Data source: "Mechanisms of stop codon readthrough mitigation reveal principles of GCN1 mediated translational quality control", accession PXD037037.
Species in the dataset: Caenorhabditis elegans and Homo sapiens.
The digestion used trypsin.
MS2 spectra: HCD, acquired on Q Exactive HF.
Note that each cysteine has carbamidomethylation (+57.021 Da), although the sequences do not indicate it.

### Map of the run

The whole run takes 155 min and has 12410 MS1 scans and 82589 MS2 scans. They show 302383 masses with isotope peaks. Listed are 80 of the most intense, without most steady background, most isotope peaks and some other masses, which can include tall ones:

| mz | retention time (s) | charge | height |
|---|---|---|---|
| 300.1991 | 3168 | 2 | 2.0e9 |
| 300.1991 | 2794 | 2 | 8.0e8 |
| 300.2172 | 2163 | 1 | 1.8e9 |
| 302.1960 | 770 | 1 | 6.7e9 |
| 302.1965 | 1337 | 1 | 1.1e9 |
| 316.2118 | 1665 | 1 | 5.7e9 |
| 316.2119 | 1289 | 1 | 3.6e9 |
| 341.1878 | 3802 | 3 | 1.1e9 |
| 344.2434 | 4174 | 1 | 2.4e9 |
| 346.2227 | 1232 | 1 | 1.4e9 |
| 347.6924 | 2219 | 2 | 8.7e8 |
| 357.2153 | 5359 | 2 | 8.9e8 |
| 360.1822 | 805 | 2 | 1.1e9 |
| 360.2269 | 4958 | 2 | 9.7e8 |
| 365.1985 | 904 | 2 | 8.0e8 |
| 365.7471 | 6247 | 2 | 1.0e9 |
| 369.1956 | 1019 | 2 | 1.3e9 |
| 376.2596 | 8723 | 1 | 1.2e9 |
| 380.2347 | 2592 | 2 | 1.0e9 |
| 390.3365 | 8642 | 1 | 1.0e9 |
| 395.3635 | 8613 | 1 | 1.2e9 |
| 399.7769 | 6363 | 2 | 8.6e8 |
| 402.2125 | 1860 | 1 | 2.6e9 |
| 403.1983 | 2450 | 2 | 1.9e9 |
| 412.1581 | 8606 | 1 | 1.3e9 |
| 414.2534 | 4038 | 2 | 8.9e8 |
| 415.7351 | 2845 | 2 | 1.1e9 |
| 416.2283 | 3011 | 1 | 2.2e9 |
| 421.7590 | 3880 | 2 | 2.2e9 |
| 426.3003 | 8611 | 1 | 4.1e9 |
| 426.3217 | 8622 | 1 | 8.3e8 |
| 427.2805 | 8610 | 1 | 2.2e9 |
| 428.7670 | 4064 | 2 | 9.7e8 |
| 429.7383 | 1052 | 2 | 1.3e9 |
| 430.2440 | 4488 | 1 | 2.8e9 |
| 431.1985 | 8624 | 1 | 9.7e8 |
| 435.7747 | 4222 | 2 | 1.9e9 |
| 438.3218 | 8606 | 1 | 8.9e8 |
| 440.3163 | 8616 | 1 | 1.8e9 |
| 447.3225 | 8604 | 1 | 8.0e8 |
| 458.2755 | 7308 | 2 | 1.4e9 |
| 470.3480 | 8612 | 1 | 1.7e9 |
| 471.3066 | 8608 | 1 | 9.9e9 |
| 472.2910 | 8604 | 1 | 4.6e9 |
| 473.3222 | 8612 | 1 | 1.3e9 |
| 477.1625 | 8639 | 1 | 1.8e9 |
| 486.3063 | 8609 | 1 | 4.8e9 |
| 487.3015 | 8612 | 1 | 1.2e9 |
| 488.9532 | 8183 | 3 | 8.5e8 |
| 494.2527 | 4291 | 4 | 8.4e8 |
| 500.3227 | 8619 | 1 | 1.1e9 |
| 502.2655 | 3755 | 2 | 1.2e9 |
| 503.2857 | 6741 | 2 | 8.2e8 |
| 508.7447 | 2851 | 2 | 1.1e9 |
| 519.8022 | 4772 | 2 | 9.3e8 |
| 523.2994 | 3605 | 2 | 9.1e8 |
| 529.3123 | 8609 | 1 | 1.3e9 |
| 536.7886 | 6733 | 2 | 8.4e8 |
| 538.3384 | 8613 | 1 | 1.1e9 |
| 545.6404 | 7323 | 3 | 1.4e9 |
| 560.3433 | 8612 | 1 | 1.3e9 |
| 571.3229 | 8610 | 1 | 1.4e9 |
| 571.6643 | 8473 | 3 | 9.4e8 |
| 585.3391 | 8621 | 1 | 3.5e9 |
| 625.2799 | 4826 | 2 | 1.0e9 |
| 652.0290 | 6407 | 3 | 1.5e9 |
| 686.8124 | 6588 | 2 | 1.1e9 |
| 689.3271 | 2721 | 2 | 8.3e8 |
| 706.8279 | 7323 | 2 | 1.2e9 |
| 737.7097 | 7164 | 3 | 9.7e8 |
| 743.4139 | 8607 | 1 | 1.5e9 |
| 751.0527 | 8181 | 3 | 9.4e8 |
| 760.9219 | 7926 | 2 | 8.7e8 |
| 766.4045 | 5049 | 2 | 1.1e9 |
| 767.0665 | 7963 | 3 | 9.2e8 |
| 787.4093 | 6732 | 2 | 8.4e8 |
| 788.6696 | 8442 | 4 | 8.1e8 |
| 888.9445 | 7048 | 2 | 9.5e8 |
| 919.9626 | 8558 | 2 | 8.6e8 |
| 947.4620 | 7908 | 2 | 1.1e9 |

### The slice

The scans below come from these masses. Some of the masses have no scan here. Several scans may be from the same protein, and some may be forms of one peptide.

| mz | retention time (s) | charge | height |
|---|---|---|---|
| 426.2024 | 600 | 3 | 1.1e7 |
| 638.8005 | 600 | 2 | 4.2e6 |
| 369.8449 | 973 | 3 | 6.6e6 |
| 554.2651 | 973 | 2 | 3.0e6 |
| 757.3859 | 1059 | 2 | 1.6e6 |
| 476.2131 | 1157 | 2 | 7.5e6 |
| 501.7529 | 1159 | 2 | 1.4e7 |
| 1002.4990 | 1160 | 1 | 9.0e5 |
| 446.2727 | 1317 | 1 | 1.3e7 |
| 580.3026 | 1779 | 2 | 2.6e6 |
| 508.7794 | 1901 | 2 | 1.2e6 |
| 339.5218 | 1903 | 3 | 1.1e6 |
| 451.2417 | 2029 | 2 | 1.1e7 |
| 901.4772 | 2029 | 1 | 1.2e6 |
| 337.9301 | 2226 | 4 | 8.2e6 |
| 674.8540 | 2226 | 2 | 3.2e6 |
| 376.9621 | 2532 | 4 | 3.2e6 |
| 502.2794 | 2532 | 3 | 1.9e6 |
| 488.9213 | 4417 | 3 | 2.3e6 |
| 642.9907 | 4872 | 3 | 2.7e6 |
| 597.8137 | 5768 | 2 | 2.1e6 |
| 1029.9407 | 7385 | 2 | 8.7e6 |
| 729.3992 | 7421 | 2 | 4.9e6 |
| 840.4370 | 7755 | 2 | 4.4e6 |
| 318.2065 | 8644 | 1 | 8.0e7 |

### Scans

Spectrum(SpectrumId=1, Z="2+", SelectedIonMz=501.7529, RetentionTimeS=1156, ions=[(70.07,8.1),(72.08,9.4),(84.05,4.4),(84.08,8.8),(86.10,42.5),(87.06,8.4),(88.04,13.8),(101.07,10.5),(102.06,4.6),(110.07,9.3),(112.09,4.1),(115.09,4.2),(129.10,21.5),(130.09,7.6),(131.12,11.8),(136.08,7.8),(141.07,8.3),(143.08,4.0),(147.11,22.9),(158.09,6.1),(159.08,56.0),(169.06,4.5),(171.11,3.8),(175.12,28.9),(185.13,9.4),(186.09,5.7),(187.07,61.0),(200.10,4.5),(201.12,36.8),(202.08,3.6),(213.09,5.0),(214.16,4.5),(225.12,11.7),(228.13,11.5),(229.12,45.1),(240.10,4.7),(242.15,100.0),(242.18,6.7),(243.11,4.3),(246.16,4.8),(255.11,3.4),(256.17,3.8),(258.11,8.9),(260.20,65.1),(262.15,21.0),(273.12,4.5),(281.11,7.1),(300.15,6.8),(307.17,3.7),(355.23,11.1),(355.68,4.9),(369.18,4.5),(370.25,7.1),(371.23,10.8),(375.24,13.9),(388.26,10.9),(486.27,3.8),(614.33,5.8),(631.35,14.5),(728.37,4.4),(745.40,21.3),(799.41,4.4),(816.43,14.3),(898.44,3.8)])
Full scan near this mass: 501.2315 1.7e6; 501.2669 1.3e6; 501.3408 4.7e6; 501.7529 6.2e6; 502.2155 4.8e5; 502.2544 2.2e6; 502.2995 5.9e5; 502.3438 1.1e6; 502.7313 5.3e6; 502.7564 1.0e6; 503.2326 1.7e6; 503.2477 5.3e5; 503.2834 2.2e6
Top hit: DAANQQLSR
Confidence: 99%
From: Rootletin-like coiled-coil domain-containing protein (lfi-1, H2L0I4)
Peak annotations:
m/z 187.07: b2
m/z 159.08: a2
m/z 86.10: Imm-L/I
m/z 175.12: y1
m/z 745.40: y6
m/z 262.15: y2
m/z 631.35: y5
m/z 816.43: y7
m/z 375.24: y3
m/z 88.04: a1
m/z 101.07: Imm-Q
m/z 258.11: b3
m/z 87.06: Imm-N
m/z 158.09: y1-NH3
m/z 614.33: y5-NH3
m/z 240.10: b3-H2O
m/z 169.06: b2-H2O
m/z 799.41: y7-NH3
m/z 728.37: y6-NH3
m/z 84.05: Imm-Q-NH3
m/z 112.09: Imm-R-NH3
m/z 486.27: y4-NH3
m/z 307.17: y5-H2O²⁺

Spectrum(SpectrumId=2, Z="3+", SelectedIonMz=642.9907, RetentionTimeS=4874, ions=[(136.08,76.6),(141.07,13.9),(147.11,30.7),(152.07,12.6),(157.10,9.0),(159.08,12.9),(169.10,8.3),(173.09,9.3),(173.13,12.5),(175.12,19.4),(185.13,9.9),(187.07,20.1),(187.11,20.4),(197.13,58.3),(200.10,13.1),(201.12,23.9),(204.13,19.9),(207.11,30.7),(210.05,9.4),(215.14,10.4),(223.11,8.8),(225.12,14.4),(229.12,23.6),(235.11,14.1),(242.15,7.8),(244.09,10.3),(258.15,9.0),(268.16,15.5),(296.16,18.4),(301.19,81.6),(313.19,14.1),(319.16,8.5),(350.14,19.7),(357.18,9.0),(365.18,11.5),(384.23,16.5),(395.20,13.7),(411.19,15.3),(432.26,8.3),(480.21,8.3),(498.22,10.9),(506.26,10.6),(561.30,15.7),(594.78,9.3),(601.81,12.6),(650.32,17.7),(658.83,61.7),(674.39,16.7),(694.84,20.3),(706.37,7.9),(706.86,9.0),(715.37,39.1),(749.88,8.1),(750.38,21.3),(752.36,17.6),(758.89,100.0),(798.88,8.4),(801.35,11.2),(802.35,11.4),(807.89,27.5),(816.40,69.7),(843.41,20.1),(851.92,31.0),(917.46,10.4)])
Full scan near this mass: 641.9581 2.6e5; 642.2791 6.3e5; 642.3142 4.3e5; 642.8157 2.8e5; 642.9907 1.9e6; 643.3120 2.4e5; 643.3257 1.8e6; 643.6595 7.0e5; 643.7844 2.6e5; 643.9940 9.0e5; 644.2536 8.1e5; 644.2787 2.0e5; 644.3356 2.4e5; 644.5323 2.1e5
Top hit: [-17.0265]-QLADSLNRENELEREK
Confidence: 99%
From: Rootletin-like coiled-coil domain-containing protein (lfi-1, H2L0I4)
Peak annotations:
m/z 758.89: y12²⁺
m/z 816.40: y13²⁺
m/z 658.83: y10²⁺
m/z 197.13: a2
m/z 715.37: y11²⁺
m/z 851.92: y14²⁺
m/z 147.11: y1
m/z 207.11: b2-H2O
m/z 807.89: y13-NH3²⁺
m/z 201.12: SL internal
m/z 750.38: y12-NH3²⁺
m/z 187.07: AD internal
m/z 843.41: y14-NH3²⁺
m/z 296.16: b3
m/z 650.32: y10-NH3²⁺
m/z 674.39: y5
m/z 561.30: y4
m/z 268.16: a3
m/z 411.19: b4
m/z 225.12: b2
m/z 159.08: AD-CO internal
m/z 601.81: y9²⁺
m/z 173.13: SL-CO internal
m/z 498.22: b5
m/z 244.09: EN internal
m/z 185.13: LA internal
m/z 258.15: y2-H2O
m/z 706.86: y11-NH3²⁺
m/z 357.18: NEL internal
m/z 480.21: b5-H2O
m/z 432.26: y3
m/z 749.88: y12-H2O²⁺
m/z 706.37: y11-H2O²⁺

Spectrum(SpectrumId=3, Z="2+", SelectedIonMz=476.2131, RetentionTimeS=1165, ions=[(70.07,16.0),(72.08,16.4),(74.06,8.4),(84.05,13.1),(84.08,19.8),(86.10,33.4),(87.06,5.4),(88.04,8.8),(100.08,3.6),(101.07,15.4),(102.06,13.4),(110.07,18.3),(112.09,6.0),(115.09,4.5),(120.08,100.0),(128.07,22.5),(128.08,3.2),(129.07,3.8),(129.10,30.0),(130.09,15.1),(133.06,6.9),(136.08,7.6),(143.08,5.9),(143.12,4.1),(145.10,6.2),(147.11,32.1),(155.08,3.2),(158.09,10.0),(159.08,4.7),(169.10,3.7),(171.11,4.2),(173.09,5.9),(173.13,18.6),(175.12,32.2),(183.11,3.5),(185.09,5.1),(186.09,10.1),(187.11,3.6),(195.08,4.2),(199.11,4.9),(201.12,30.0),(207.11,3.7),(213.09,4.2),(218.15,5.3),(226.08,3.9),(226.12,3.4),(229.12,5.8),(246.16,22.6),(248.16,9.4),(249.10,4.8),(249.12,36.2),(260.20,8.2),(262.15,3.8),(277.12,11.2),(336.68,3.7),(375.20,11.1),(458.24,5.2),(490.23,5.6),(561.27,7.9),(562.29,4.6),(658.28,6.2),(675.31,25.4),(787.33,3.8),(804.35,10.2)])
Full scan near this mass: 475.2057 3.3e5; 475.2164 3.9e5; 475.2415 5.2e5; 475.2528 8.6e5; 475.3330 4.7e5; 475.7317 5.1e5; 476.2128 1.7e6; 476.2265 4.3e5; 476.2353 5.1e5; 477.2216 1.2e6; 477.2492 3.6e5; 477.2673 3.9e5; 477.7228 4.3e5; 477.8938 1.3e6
Top hit: FENADEAR
Confidence: 99%
From: Rootletin-like coiled-coil domain-containing protein (lfi-1, H2L0I4)
Peak annotations:
m/z 120.08: Imm-F
m/z 249.12: a2
m/z 175.12: y1
m/z 675.31: y6
m/z 246.16: y2
m/z 102.06: Imm-E
m/z 84.05: Imm-E-H2O
m/z 277.12: b2
m/z 375.20: y3
m/z 804.35: y7
m/z 158.09: y1-NH3
m/z 88.04: Imm-D
m/z 561.27: y5
m/z 658.28: y6-NH3
m/z 112.09: Imm-R-NH3
m/z 490.23: y4
m/z 87.06: Imm-N
m/z 787.33: y7-NH3

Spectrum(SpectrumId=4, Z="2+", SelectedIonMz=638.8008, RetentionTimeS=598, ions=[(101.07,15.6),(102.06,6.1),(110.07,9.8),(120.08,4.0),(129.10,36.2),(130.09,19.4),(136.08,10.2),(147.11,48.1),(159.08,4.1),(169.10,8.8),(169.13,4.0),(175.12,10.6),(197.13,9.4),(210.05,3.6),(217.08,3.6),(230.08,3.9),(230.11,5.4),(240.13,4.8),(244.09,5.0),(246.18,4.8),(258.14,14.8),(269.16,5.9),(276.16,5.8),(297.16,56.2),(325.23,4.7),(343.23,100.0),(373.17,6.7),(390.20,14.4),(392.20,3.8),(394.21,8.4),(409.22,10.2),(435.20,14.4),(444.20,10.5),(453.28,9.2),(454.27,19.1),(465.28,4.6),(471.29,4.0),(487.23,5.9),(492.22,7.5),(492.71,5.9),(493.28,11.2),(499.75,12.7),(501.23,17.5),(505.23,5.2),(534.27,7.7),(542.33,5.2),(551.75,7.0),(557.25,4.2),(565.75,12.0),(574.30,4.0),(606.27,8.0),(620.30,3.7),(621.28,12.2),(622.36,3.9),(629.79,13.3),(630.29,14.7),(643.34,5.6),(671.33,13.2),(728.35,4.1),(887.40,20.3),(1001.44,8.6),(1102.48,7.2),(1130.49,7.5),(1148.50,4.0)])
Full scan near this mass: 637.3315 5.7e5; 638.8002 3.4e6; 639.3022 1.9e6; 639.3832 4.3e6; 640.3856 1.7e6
Top hit: YDRVHTDNEK
Confidence: 99%
From: Rootletin-like coiled-coil domain-containing protein (lfi-1, H2L0I4)
Peak annotations:
m/z 147.11: y1
m/z 129.10: y1-H2O
m/z 887.40: b7
m/z 130.09: y1-NH3
m/z 501.23: b8²⁺
m/z 258.14: y2-H2O
m/z 630.29: precursor-NH3²⁺
m/z 435.20: b3
m/z 390.20: y3
m/z 629.79: precursor-H2O²⁺
m/z 671.33: b5
m/z 499.75: y8²⁺
m/z 565.75: b9²⁺
m/z 444.20: b7²⁺
m/z 136.08: Imm-Y
m/z 110.07: Imm-H
m/z 1001.44: b8
m/z 606.27: y5
m/z 534.27: b4
m/z 1130.49: b9
m/z 492.22: b8-H2O²⁺
m/z 373.17: y3-NH3
m/z 102.06: Imm-E
m/z 492.71: b8-NH3²⁺
m/z 276.16: y2
m/z 643.34: a5
m/z 505.23: y4
m/z 244.09: NE internal
m/z 230.08: DN internal
m/z 217.08: TD internal

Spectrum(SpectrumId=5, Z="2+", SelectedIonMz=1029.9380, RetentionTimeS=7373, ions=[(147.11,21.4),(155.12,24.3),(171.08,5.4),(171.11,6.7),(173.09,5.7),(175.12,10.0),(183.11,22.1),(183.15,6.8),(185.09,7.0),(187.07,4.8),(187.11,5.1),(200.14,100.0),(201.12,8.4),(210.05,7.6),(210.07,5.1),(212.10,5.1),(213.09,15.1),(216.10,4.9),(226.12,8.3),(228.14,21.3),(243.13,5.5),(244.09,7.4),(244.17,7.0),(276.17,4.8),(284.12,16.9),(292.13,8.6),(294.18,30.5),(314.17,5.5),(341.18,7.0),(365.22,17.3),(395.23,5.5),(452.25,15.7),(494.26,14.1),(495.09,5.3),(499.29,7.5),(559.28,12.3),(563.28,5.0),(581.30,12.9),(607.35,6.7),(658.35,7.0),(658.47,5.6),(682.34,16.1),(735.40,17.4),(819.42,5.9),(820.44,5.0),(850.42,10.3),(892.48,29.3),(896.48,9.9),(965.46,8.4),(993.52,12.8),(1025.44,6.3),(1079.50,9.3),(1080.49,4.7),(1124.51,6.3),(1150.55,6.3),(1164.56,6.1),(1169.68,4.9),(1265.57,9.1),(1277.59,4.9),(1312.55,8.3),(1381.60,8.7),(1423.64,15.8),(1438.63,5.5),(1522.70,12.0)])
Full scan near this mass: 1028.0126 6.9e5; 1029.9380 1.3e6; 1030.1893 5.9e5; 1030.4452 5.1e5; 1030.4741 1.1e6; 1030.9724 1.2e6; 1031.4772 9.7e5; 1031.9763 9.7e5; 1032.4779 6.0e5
Top hit: none found

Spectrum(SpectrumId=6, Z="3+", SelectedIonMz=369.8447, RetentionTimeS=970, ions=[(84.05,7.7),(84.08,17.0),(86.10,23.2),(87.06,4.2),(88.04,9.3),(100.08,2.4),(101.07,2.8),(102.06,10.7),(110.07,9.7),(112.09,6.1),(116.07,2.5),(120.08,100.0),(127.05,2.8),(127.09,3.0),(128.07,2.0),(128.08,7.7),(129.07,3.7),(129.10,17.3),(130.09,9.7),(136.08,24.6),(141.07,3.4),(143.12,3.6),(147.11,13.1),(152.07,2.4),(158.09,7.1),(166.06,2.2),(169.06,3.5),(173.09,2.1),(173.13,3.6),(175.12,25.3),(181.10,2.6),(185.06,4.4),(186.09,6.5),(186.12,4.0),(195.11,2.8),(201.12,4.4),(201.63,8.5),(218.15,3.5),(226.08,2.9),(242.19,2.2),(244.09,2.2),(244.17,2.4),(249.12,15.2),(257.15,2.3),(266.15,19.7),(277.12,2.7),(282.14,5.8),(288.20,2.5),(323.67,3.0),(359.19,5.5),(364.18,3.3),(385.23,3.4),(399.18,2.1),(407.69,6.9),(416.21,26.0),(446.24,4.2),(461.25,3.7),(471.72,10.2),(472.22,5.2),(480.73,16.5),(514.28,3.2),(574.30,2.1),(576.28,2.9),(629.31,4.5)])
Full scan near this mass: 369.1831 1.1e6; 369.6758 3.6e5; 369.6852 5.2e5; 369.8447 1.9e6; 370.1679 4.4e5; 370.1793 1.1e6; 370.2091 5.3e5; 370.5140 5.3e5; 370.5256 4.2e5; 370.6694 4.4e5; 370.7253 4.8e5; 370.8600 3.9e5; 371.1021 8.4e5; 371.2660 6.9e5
Top hit: FENADEARR
Confidence: 99%
From: Rootletin-like coiled-coil domain-containing protein (lfi-1, H2L0I4)
Peak annotations:
m/z 120.08: Imm-F
m/z 416.21: y7²⁺
m/z 175.12: y1
m/z 266.15: y4²⁺
m/z 480.73: y8²⁺
m/z 249.12: a2
m/z 102.06: Imm-E
m/z 471.72: y8-H2O²⁺
m/z 88.04: Imm-D
m/z 201.63: y3²⁺
m/z 84.05: Imm-E-H2O
m/z 158.09: y1-NH3
m/z 407.69: y7-NH3²⁺
m/z 112.09: Imm-R-NH3
m/z 359.19: y6²⁺
m/z 472.22: y8-NH3²⁺
m/z 629.31: y5-NH3
m/z 87.06: Imm-N
m/z 385.23: y3-NH3
m/z 514.28: y4-NH3
m/z 323.67: y5²⁺
m/z 226.08: EN-H2O internal
m/z 277.12: b2
m/z 257.15: y4-H2O²⁺
m/z 244.09: EN internal

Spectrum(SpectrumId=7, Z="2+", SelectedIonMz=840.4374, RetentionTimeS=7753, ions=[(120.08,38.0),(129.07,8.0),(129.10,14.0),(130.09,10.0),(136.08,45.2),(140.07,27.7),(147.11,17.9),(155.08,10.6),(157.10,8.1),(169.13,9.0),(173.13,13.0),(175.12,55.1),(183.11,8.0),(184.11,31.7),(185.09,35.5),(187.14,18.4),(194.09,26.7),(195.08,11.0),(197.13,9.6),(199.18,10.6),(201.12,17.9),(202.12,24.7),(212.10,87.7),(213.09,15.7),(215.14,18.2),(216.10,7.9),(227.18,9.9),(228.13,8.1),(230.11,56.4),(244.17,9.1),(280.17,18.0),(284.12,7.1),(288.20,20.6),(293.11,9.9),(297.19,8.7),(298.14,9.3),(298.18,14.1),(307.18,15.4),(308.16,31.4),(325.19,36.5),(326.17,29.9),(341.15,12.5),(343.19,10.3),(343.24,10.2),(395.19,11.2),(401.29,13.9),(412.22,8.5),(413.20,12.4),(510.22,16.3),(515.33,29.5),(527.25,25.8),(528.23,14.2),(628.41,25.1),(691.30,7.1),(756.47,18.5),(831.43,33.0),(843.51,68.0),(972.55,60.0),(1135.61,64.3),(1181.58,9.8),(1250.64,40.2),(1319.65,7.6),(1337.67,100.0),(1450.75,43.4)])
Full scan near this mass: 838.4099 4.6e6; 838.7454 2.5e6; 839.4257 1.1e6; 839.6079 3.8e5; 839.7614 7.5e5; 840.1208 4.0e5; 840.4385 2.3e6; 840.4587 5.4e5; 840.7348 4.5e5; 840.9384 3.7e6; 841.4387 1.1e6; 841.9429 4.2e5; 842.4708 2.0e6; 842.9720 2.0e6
Top hit: QTISDYESQINLLR
Confidence: 99%
From: Rootletin-like coiled-coil domain-containing protein (lfi-1, H2L0I4)
Peak annotations:
m/z 1337.67: y11
m/z 212.10: b2-H2O
m/z 843.51: y7
m/z 1135.61: y9
m/z 972.55: y8
m/z 230.11: b2
m/z 175.12: y1
m/z 136.08: Imm-Y
m/z 1450.75: y12
m/z 1250.64: y10
m/z 325.19: b3-H2O
m/z 831.43: precursor-H2O²⁺
m/z 326.17: b3-NH3
m/z 515.33: y4
m/z 527.25: b5-H2O
m/z 628.41: y5
m/z 202.12: a2
m/z 288.20: y2
m/z 756.47: y6
m/z 187.14: TI-CO internal
m/z 215.14: TI internal
m/z 201.12: IS internal
m/z 213.09: b2-NH3
m/z 528.23: b5-NH3
m/z 401.29: y3
m/z 173.13: IS-CO internal
m/z 413.20: b4-NH3
m/z 199.18: LL-CO internal
m/z 343.19: b3
m/z 293.11: YE internal
m/z 227.18: LL internal
m/z 197.13: TI-H2O internal
m/z 412.22: b4-H2O
m/z 228.13: IN internal
m/z 183.11: IS-H2O internal
m/z 216.10: SQ internal
m/z 1319.65: y11-H2O
m/z 691.30: b6-NH3

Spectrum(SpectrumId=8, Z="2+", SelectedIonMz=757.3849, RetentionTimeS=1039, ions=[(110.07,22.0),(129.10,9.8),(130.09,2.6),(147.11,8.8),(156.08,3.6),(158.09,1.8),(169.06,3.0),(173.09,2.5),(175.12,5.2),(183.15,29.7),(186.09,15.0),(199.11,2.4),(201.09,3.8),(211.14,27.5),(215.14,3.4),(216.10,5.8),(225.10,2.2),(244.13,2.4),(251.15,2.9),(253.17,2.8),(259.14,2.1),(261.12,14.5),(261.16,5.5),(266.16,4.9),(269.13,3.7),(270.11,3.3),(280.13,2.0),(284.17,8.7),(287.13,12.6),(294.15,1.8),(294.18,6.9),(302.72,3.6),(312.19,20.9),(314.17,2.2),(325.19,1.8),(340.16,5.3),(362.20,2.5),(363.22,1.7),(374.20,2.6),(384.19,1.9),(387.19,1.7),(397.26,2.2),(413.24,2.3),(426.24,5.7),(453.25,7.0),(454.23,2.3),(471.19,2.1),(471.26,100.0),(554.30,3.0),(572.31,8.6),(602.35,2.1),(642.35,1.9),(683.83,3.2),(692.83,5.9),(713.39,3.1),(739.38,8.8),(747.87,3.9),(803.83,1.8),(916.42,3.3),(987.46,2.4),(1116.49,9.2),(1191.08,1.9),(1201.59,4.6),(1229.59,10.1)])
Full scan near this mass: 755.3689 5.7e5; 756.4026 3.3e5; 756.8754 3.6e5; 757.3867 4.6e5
Top hit: IRGGGSSEGDAELHK selected as M+1
Confidence: 65%
Not ruled out: something unlisted, probability 35%
From: Rootletin-like coiled-coil domain-containing protein (lfi-1, H2L0I4), if the peptide is right
Peak annotations:
m/z 110.07: Imm-H
m/z 1229.59: b13
m/z 129.10: y1-H2O
m/z 1116.49: b12
m/z 147.11: y1
m/z 284.17: y2
m/z 266.16: y2-H2O
m/z 1201.59: a13
m/z 747.87: precursor-H2O²⁺
m/z 916.42: b10
m/z 683.83: b14²⁺
m/z 253.17: b2-NH3
m/z 130.09: y1-NH3
m/z 987.46: b11
m/z 397.26: y3

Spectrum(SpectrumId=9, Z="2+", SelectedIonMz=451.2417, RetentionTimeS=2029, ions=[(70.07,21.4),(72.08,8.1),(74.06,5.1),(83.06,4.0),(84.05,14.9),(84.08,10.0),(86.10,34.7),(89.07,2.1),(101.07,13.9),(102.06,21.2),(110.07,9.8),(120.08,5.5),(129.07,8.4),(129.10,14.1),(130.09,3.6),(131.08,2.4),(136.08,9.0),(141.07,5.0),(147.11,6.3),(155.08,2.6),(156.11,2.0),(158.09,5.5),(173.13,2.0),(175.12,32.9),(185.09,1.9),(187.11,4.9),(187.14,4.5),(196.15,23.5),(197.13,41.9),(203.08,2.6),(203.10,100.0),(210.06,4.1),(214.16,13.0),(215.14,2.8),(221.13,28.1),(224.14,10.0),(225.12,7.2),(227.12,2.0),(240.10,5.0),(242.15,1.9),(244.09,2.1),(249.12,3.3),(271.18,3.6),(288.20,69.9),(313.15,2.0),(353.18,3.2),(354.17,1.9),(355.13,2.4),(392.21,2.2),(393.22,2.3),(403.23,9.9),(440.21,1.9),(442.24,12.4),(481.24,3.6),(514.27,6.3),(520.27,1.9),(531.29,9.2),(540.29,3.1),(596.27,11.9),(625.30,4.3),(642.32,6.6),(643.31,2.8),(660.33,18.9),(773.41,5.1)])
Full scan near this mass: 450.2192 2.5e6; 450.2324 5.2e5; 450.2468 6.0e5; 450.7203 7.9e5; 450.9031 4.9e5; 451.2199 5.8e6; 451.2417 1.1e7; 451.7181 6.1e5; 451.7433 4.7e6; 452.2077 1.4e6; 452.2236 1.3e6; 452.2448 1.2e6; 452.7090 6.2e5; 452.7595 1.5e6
Top hit: QLEQDIR
Confidence: 98%
From: Rootletin-like coiled-coil domain-containing protein (lfi-1, H2L0I4)
Peak annotations:
m/z 288.20: y2
m/z 86.10: Imm-L/I
m/z 175.12: y1
m/z 102.06: Imm-E
m/z 660.33: y5
m/z 84.05: Imm-E-H2O
m/z 101.07: a1
m/z 214.16: a2
m/z 442.24: precursor-H2O²⁺
m/z 596.27: b5-H2O
m/z 224.14: b2-H2O
m/z 403.23: y3
m/z 531.29: y4
m/z 225.12: b2-NH3
m/z 642.32: y5-H2O
m/z 514.27: y4-NH3
m/z 158.09: y1-NH3
m/z 773.41: y6
m/z 271.18: y2-NH3
m/z 481.24: b4-H2O
m/z 353.18: b3-H2O
m/z 244.09: QD internal
m/z 242.15: b2

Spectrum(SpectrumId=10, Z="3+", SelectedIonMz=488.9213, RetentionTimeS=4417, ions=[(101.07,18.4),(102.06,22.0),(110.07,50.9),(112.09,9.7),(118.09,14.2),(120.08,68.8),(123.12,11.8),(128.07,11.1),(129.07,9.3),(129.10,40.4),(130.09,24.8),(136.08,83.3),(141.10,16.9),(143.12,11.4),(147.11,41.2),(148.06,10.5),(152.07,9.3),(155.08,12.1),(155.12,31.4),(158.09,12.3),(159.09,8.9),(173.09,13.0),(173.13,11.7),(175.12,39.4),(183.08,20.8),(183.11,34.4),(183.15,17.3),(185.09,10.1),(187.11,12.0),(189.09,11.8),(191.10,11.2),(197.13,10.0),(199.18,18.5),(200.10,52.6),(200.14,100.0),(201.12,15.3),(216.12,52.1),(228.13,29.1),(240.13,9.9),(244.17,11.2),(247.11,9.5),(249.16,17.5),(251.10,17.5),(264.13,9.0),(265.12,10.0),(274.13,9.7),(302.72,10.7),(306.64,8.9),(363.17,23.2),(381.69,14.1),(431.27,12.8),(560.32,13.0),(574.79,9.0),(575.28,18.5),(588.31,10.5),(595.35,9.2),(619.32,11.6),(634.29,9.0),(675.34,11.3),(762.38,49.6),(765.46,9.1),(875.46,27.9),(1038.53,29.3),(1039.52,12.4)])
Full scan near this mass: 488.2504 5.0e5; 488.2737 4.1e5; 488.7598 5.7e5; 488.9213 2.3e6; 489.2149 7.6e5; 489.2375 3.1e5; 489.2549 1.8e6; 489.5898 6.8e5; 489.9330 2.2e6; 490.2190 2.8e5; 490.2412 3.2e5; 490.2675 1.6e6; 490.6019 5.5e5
Top hit: NLAQYLSDEQRK
Confidence: 99%
From: Rootletin-like coiled-coil domain-containing protein (lfi-1, H2L0I4)
Peak annotations:
m/z 200.14: a2
m/z 136.08: Imm-Y
m/z 762.38: y6
m/z 147.11: y1
m/z 129.10: y1-H2O
m/z 1038.53: y8
m/z 228.13: b2
m/z 875.46: y7
m/z 130.09: y1-NH3
m/z 363.17: AQY internal
m/z 102.06: Imm-E
m/z 575.28: y9-NH3²⁺
m/z 101.07: Imm-Q
m/z 381.69: y6²⁺
m/z 560.32: y4
m/z 431.27: y3
m/z 619.32: y10²⁺
m/z 675.34: y5
m/z 112.09: Imm-R-NH3
m/z 574.79: y9-H2O²⁺

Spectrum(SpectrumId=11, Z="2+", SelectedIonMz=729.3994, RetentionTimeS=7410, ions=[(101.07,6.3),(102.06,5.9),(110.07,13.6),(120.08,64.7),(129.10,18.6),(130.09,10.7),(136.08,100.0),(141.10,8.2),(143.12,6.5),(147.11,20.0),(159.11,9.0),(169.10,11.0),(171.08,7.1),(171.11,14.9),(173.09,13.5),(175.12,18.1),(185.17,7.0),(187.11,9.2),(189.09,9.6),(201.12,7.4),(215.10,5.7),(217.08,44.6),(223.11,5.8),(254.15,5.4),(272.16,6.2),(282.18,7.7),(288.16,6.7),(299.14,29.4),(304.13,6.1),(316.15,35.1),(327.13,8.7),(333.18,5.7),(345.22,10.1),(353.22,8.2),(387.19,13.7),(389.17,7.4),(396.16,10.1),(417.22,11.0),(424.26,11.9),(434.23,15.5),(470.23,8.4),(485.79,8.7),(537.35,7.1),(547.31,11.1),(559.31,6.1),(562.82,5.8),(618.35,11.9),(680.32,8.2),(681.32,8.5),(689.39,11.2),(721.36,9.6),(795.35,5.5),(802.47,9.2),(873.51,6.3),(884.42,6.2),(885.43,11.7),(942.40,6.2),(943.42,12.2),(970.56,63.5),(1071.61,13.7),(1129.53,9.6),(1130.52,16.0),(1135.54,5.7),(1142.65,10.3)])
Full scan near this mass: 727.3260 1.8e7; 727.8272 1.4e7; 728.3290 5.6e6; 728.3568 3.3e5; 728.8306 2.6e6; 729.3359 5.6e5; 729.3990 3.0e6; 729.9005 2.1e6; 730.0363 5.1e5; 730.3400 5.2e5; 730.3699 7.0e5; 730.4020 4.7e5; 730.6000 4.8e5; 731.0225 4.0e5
Top hit: TDVATPALAALTGEK
Confidence: 99%
From: HMG (hmg-11, G5EEL9)
Peak annotations:
m/z 970.56: y10
m/z 217.08: b2
m/z 316.15: b3
m/z 147.11: y1
m/z 129.10: y1-H2O
m/z 434.23: y4
m/z 387.19: b4
m/z 1071.61: y11
m/z 618.35: y6
m/z 689.39: y7
m/z 547.31: y5
m/z 130.09: y1-NH3
m/z 1142.65: y12
m/z 189.09: a2
m/z 802.47: y8
m/z 485.79: y10²⁺
m/z 470.23: b5-H2O
m/z 353.22: PALA internal
m/z 282.18: PAL internal
m/z 288.16: a3
m/z 873.51: y9
m/z 272.16: VAT internal
m/z 102.06: Imm-E
m/z 562.82: y12-H2O²⁺
m/z 333.18: y3
m/z 254.15: VAT-H2O internal

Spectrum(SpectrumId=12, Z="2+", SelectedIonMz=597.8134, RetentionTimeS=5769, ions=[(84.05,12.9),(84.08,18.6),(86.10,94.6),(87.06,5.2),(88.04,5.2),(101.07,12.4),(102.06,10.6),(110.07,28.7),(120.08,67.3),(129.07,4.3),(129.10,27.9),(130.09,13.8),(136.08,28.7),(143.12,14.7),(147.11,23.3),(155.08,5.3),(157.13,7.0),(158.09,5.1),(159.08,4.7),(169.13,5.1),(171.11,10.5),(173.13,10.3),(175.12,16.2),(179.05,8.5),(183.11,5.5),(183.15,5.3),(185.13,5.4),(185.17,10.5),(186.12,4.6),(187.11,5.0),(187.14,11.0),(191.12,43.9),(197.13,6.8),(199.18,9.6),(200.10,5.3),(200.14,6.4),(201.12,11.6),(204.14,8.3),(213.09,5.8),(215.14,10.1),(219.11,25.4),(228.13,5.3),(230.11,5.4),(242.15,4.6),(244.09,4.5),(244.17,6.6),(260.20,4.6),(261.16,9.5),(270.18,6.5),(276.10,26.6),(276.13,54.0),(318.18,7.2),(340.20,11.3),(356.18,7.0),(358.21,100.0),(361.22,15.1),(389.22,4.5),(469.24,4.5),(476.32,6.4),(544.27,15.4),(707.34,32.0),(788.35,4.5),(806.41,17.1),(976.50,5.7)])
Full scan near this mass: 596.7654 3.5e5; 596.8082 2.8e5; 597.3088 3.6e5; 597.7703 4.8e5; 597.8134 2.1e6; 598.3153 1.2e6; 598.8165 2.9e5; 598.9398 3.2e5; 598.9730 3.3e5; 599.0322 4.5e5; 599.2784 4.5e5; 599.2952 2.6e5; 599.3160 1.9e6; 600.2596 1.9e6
Top hit: AFGLVYGEPGGK
Confidence: 99%
From: PID domain-containing protein (dab-1, A0A486WXX8)
Peak annotations:
m/z 358.21: y4
m/z 86.10: Imm-L/I
m/z 120.08: Imm-F
m/z 276.13: b3
m/z 191.12: a2
m/z 707.34: y7
m/z 136.08: Imm-Y
m/z 129.10: y1-H2O
m/z 219.11: b2
m/z 147.11: y1
m/z 84.08: Imm-K-NH3
m/z 806.41: y8
m/z 544.27: y6
m/z 361.22: a4
m/z 143.12: GL-CO internal
m/z 130.09: y1-NH3
m/z 84.05: Imm-E-H2O
m/z 340.20: y4-H2O
m/z 102.06: Imm-E
m/z 171.11: GL internal
m/z 261.16: y3
m/z 204.14: y2
m/z 318.18: FGL internal
m/z 270.18: GLV internal
m/z 976.50: y10
m/z 155.08: PG internal
m/z 187.11: y2-NH3
m/z 186.12: y2-H2O
m/z 469.24: y5-H2O
m/z 389.22: b4

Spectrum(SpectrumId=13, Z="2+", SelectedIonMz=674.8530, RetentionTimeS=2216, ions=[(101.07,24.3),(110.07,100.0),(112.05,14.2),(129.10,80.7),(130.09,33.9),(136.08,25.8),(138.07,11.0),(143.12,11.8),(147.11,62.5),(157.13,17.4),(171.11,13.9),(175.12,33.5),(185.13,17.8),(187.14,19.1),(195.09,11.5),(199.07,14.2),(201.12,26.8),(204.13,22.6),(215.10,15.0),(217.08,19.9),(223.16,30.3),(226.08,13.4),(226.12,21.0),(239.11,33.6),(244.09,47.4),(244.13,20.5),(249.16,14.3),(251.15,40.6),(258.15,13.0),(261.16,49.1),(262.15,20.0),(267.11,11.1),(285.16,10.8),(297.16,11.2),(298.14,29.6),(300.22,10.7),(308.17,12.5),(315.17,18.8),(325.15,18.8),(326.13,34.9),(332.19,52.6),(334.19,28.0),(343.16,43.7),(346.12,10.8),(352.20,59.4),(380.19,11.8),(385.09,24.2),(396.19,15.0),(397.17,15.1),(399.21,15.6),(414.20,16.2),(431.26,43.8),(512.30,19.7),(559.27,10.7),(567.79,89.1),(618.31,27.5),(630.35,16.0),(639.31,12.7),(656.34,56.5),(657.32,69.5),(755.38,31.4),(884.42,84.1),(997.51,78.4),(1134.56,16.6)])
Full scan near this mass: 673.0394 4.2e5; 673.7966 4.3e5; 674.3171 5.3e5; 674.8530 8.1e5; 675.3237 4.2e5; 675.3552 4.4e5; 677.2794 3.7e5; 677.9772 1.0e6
Top hit: ITHLENELHSR
Confidence: 99%
From: Rootletin-like coiled-coil domain-containing protein (lfi-1, H2L0I4)
Peak annotations:
m/z 110.07: Imm-H
m/z 567.79: y9²⁺
m/z 884.42: y7
m/z 997.51: y8
m/z 352.20: b3
m/z 175.12: y1
m/z 755.38: y6
m/z 334.19: b3-H2O
m/z 618.31: y10²⁺
m/z 262.15: y2
m/z 512.30: y4
m/z 187.14: a2
m/z 1134.56: y9
m/z 399.21: y3
m/z 380.19: HLE internal
m/z 559.27: y9-NH3²⁺

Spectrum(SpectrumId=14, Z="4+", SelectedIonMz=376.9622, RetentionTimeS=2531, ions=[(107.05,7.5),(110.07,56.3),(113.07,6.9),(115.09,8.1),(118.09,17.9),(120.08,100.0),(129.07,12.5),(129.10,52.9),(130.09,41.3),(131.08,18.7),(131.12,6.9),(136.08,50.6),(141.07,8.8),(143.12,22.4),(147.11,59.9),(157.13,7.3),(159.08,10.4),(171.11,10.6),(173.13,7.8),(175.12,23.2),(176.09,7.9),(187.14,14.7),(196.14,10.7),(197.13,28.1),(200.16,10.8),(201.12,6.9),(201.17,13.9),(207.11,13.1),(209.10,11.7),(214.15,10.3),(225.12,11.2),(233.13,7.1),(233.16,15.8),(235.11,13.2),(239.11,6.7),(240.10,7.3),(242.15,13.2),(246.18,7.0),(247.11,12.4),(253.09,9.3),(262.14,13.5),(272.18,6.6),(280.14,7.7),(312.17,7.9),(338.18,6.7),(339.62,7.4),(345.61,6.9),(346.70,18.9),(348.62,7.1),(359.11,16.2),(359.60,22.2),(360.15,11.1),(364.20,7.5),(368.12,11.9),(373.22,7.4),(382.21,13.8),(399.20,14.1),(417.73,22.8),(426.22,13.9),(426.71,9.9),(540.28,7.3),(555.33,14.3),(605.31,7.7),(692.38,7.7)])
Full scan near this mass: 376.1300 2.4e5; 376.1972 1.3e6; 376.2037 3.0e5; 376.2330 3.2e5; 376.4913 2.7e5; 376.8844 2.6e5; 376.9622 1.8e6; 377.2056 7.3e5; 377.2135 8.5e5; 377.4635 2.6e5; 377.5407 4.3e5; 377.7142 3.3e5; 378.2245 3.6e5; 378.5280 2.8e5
Top hit: QLGTTGLAAHAHTVK
Confidence: 99%
From: ABC transporter domain-containing protein (abcf-1, Q19554)
Peak annotations:
m/z 147.11: y1
m/z 110.07: Imm-H
m/z 129.10: y1-H2O
m/z 130.09: y1-NH3
m/z 417.73: y8²⁺
m/z 346.70: y6²⁺
m/z 555.33: y5
m/z 382.21: y7²⁺
m/z 242.15: b2
m/z 225.12: b2-NH3
m/z 214.15: a2
m/z 280.14: AAH internal
m/z 692.38: y6
m/z 540.28: b6-H2O
m/z 246.18: y2
m/z 338.18: y6-NH3²⁺

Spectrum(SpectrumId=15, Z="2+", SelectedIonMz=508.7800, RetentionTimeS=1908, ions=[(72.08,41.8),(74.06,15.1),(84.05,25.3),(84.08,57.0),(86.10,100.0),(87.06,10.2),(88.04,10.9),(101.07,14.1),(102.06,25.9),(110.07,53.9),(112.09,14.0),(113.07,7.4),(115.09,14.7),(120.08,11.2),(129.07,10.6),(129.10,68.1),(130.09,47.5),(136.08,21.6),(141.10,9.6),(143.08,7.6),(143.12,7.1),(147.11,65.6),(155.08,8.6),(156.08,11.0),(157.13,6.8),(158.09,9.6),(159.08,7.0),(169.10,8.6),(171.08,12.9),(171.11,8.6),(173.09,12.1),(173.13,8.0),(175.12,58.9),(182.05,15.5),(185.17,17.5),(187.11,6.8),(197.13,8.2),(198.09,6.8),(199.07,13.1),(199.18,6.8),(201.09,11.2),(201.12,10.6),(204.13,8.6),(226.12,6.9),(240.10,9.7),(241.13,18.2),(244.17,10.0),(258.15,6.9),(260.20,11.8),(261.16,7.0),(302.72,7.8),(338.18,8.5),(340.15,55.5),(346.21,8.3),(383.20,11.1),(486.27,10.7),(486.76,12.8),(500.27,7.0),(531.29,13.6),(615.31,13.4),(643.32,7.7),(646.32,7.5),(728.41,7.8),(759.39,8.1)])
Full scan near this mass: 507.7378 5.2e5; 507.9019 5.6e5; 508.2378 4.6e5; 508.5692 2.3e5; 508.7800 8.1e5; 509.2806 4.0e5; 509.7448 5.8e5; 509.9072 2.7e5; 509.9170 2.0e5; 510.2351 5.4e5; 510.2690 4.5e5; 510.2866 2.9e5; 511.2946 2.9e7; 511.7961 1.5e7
Top hit: TRIDELNR
Confidence: 90%
From: Rootletin-like coiled-coil domain-containing protein (lfi-1, H2L0I4)
Peak annotations:
m/z 86.10: Imm-L/I
m/z 175.12: y1
m/z 102.06: Imm-E
m/z 84.05: Imm-E-H2O
m/z 241.13: b2-NH3
m/z 74.06: a1
m/z 112.09: Imm-R-NH3
m/z 531.29: y4
m/z 615.31: b5
m/z 88.04: Imm-D
m/z 486.27: b4
m/z 87.06: Imm-N
m/z 158.09: y1-NH3
m/z 759.39: y6
m/z 728.41: b6
m/z 646.32: y5
m/z 500.27: precursor-NH3²⁺

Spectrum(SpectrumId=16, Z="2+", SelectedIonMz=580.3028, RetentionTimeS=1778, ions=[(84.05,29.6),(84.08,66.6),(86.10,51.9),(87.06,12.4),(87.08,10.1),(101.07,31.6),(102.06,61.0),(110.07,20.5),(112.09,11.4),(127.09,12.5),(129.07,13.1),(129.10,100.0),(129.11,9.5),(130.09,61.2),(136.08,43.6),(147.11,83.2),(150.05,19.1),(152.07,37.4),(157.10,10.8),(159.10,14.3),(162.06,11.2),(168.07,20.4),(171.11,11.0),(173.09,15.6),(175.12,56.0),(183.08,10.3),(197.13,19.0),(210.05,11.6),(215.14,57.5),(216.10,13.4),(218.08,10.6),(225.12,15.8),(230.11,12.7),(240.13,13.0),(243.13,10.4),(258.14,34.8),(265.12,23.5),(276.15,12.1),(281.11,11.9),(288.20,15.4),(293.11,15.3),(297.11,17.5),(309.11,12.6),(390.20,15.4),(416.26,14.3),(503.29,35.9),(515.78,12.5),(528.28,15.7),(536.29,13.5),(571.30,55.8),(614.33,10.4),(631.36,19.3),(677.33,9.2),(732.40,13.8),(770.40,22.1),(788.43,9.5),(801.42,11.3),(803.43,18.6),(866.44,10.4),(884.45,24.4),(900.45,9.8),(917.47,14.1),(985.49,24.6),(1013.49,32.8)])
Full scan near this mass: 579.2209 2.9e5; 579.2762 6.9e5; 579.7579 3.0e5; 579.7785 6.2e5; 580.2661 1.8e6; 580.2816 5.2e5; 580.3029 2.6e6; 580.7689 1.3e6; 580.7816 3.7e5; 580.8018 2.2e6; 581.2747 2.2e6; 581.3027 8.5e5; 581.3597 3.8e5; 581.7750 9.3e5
Top hit: ELERLENEK
Confidence: 99%
From: Rootletin-like coiled-coil domain-containing protein (lfi-1, H2L0I4)
Peak annotations:
m/z 129.10: y1-H2O
m/z 147.11: y1
m/z 84.08: Imm-K-NH3
m/z 130.09: y1-NH3
m/z 102.06: a1
m/z 215.14: a2
m/z 571.30: precursor-H2O²⁺
m/z 86.10: Imm-L/I
m/z 258.14: y2-H2O
m/z 1013.49: b8
m/z 84.05: Imm-E-H2O
m/z 985.49: a8
m/z 884.45: b7
m/z 770.40: b6
m/z 225.12: b2-H2O
m/z 528.28: b4
m/z 390.20: y3
m/z 917.47: y7
m/z 515.78: y8²⁺
m/z 87.06: Imm-N
m/z 276.15: y2
m/z 112.09: Imm-R-NH3
m/z 243.13: b2
m/z 866.44: b7-H2O
m/z 900.45: y7-NH3
m/z 129.11: Imm-R
m/z 788.43: y6

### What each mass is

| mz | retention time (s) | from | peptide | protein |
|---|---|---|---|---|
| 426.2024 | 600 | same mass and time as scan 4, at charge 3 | YDRVHTDNEK | lfi-1 |
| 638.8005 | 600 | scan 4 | YDRVHTDNEK | lfi-1 |
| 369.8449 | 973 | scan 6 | FENADEARR | lfi-1 |
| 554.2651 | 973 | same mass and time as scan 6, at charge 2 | FENADEARR | lfi-1 |
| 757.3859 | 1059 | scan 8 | IRGGGSSEGDAELHK selected as M+1 (uncertain) | lfi-1, if the peptide is right |
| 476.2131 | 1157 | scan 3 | FENADEAR | lfi-1 |
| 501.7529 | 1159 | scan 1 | DAANQQLSR | lfi-1 |
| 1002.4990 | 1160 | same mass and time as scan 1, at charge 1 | DAANQQLSR | lfi-1 |
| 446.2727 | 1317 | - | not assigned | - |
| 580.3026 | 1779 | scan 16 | ELERLENEK | lfi-1 |
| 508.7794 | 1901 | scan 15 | TRIDELNR | lfi-1 |
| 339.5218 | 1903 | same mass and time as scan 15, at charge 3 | TRIDELNR | lfi-1 |
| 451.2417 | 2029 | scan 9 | QLEQDIR | lfi-1 |
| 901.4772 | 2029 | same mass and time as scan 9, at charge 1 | QLEQDIR | lfi-1 |
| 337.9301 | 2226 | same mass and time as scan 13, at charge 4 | ITHLENELHSR | lfi-1 |
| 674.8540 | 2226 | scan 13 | ITHLENELHSR | lfi-1 |
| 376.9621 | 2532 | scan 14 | QLGTTGLAAHAHTVK | abcf-1 |
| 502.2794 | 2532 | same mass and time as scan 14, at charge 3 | QLGTTGLAAHAHTVK | abcf-1 |
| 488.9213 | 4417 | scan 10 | NLAQYLSDEQRK | lfi-1 |
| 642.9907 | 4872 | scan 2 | [-17.0265]-QLADSLNRENELEREK | lfi-1 |
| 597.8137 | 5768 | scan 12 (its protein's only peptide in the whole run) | AFGLVYGEPGGK | dab-1 (rests on one peptide) |
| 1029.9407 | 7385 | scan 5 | not assigned | - |
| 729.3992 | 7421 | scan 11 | TDVATPALAALTGEK | hmg-11 |
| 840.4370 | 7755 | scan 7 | QTISDYESQINLLR | lfi-1 |
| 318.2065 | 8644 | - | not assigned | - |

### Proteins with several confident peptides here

- Scans 1, 2, 3, 4, 6, 7, 9, 10, 13, 15 and 16: 11 peptides of Rootletin-like coiled-coil domain-containing protein (lfi-1, H2L0I4). These scans cover residues 379-390, 633-641, 731-738, 803-812, 885-898, 915-925, 990-998, 1022-1028, 1158-1166 and 1254-1269 of its 2392 residues. Scan 8 may belong here too.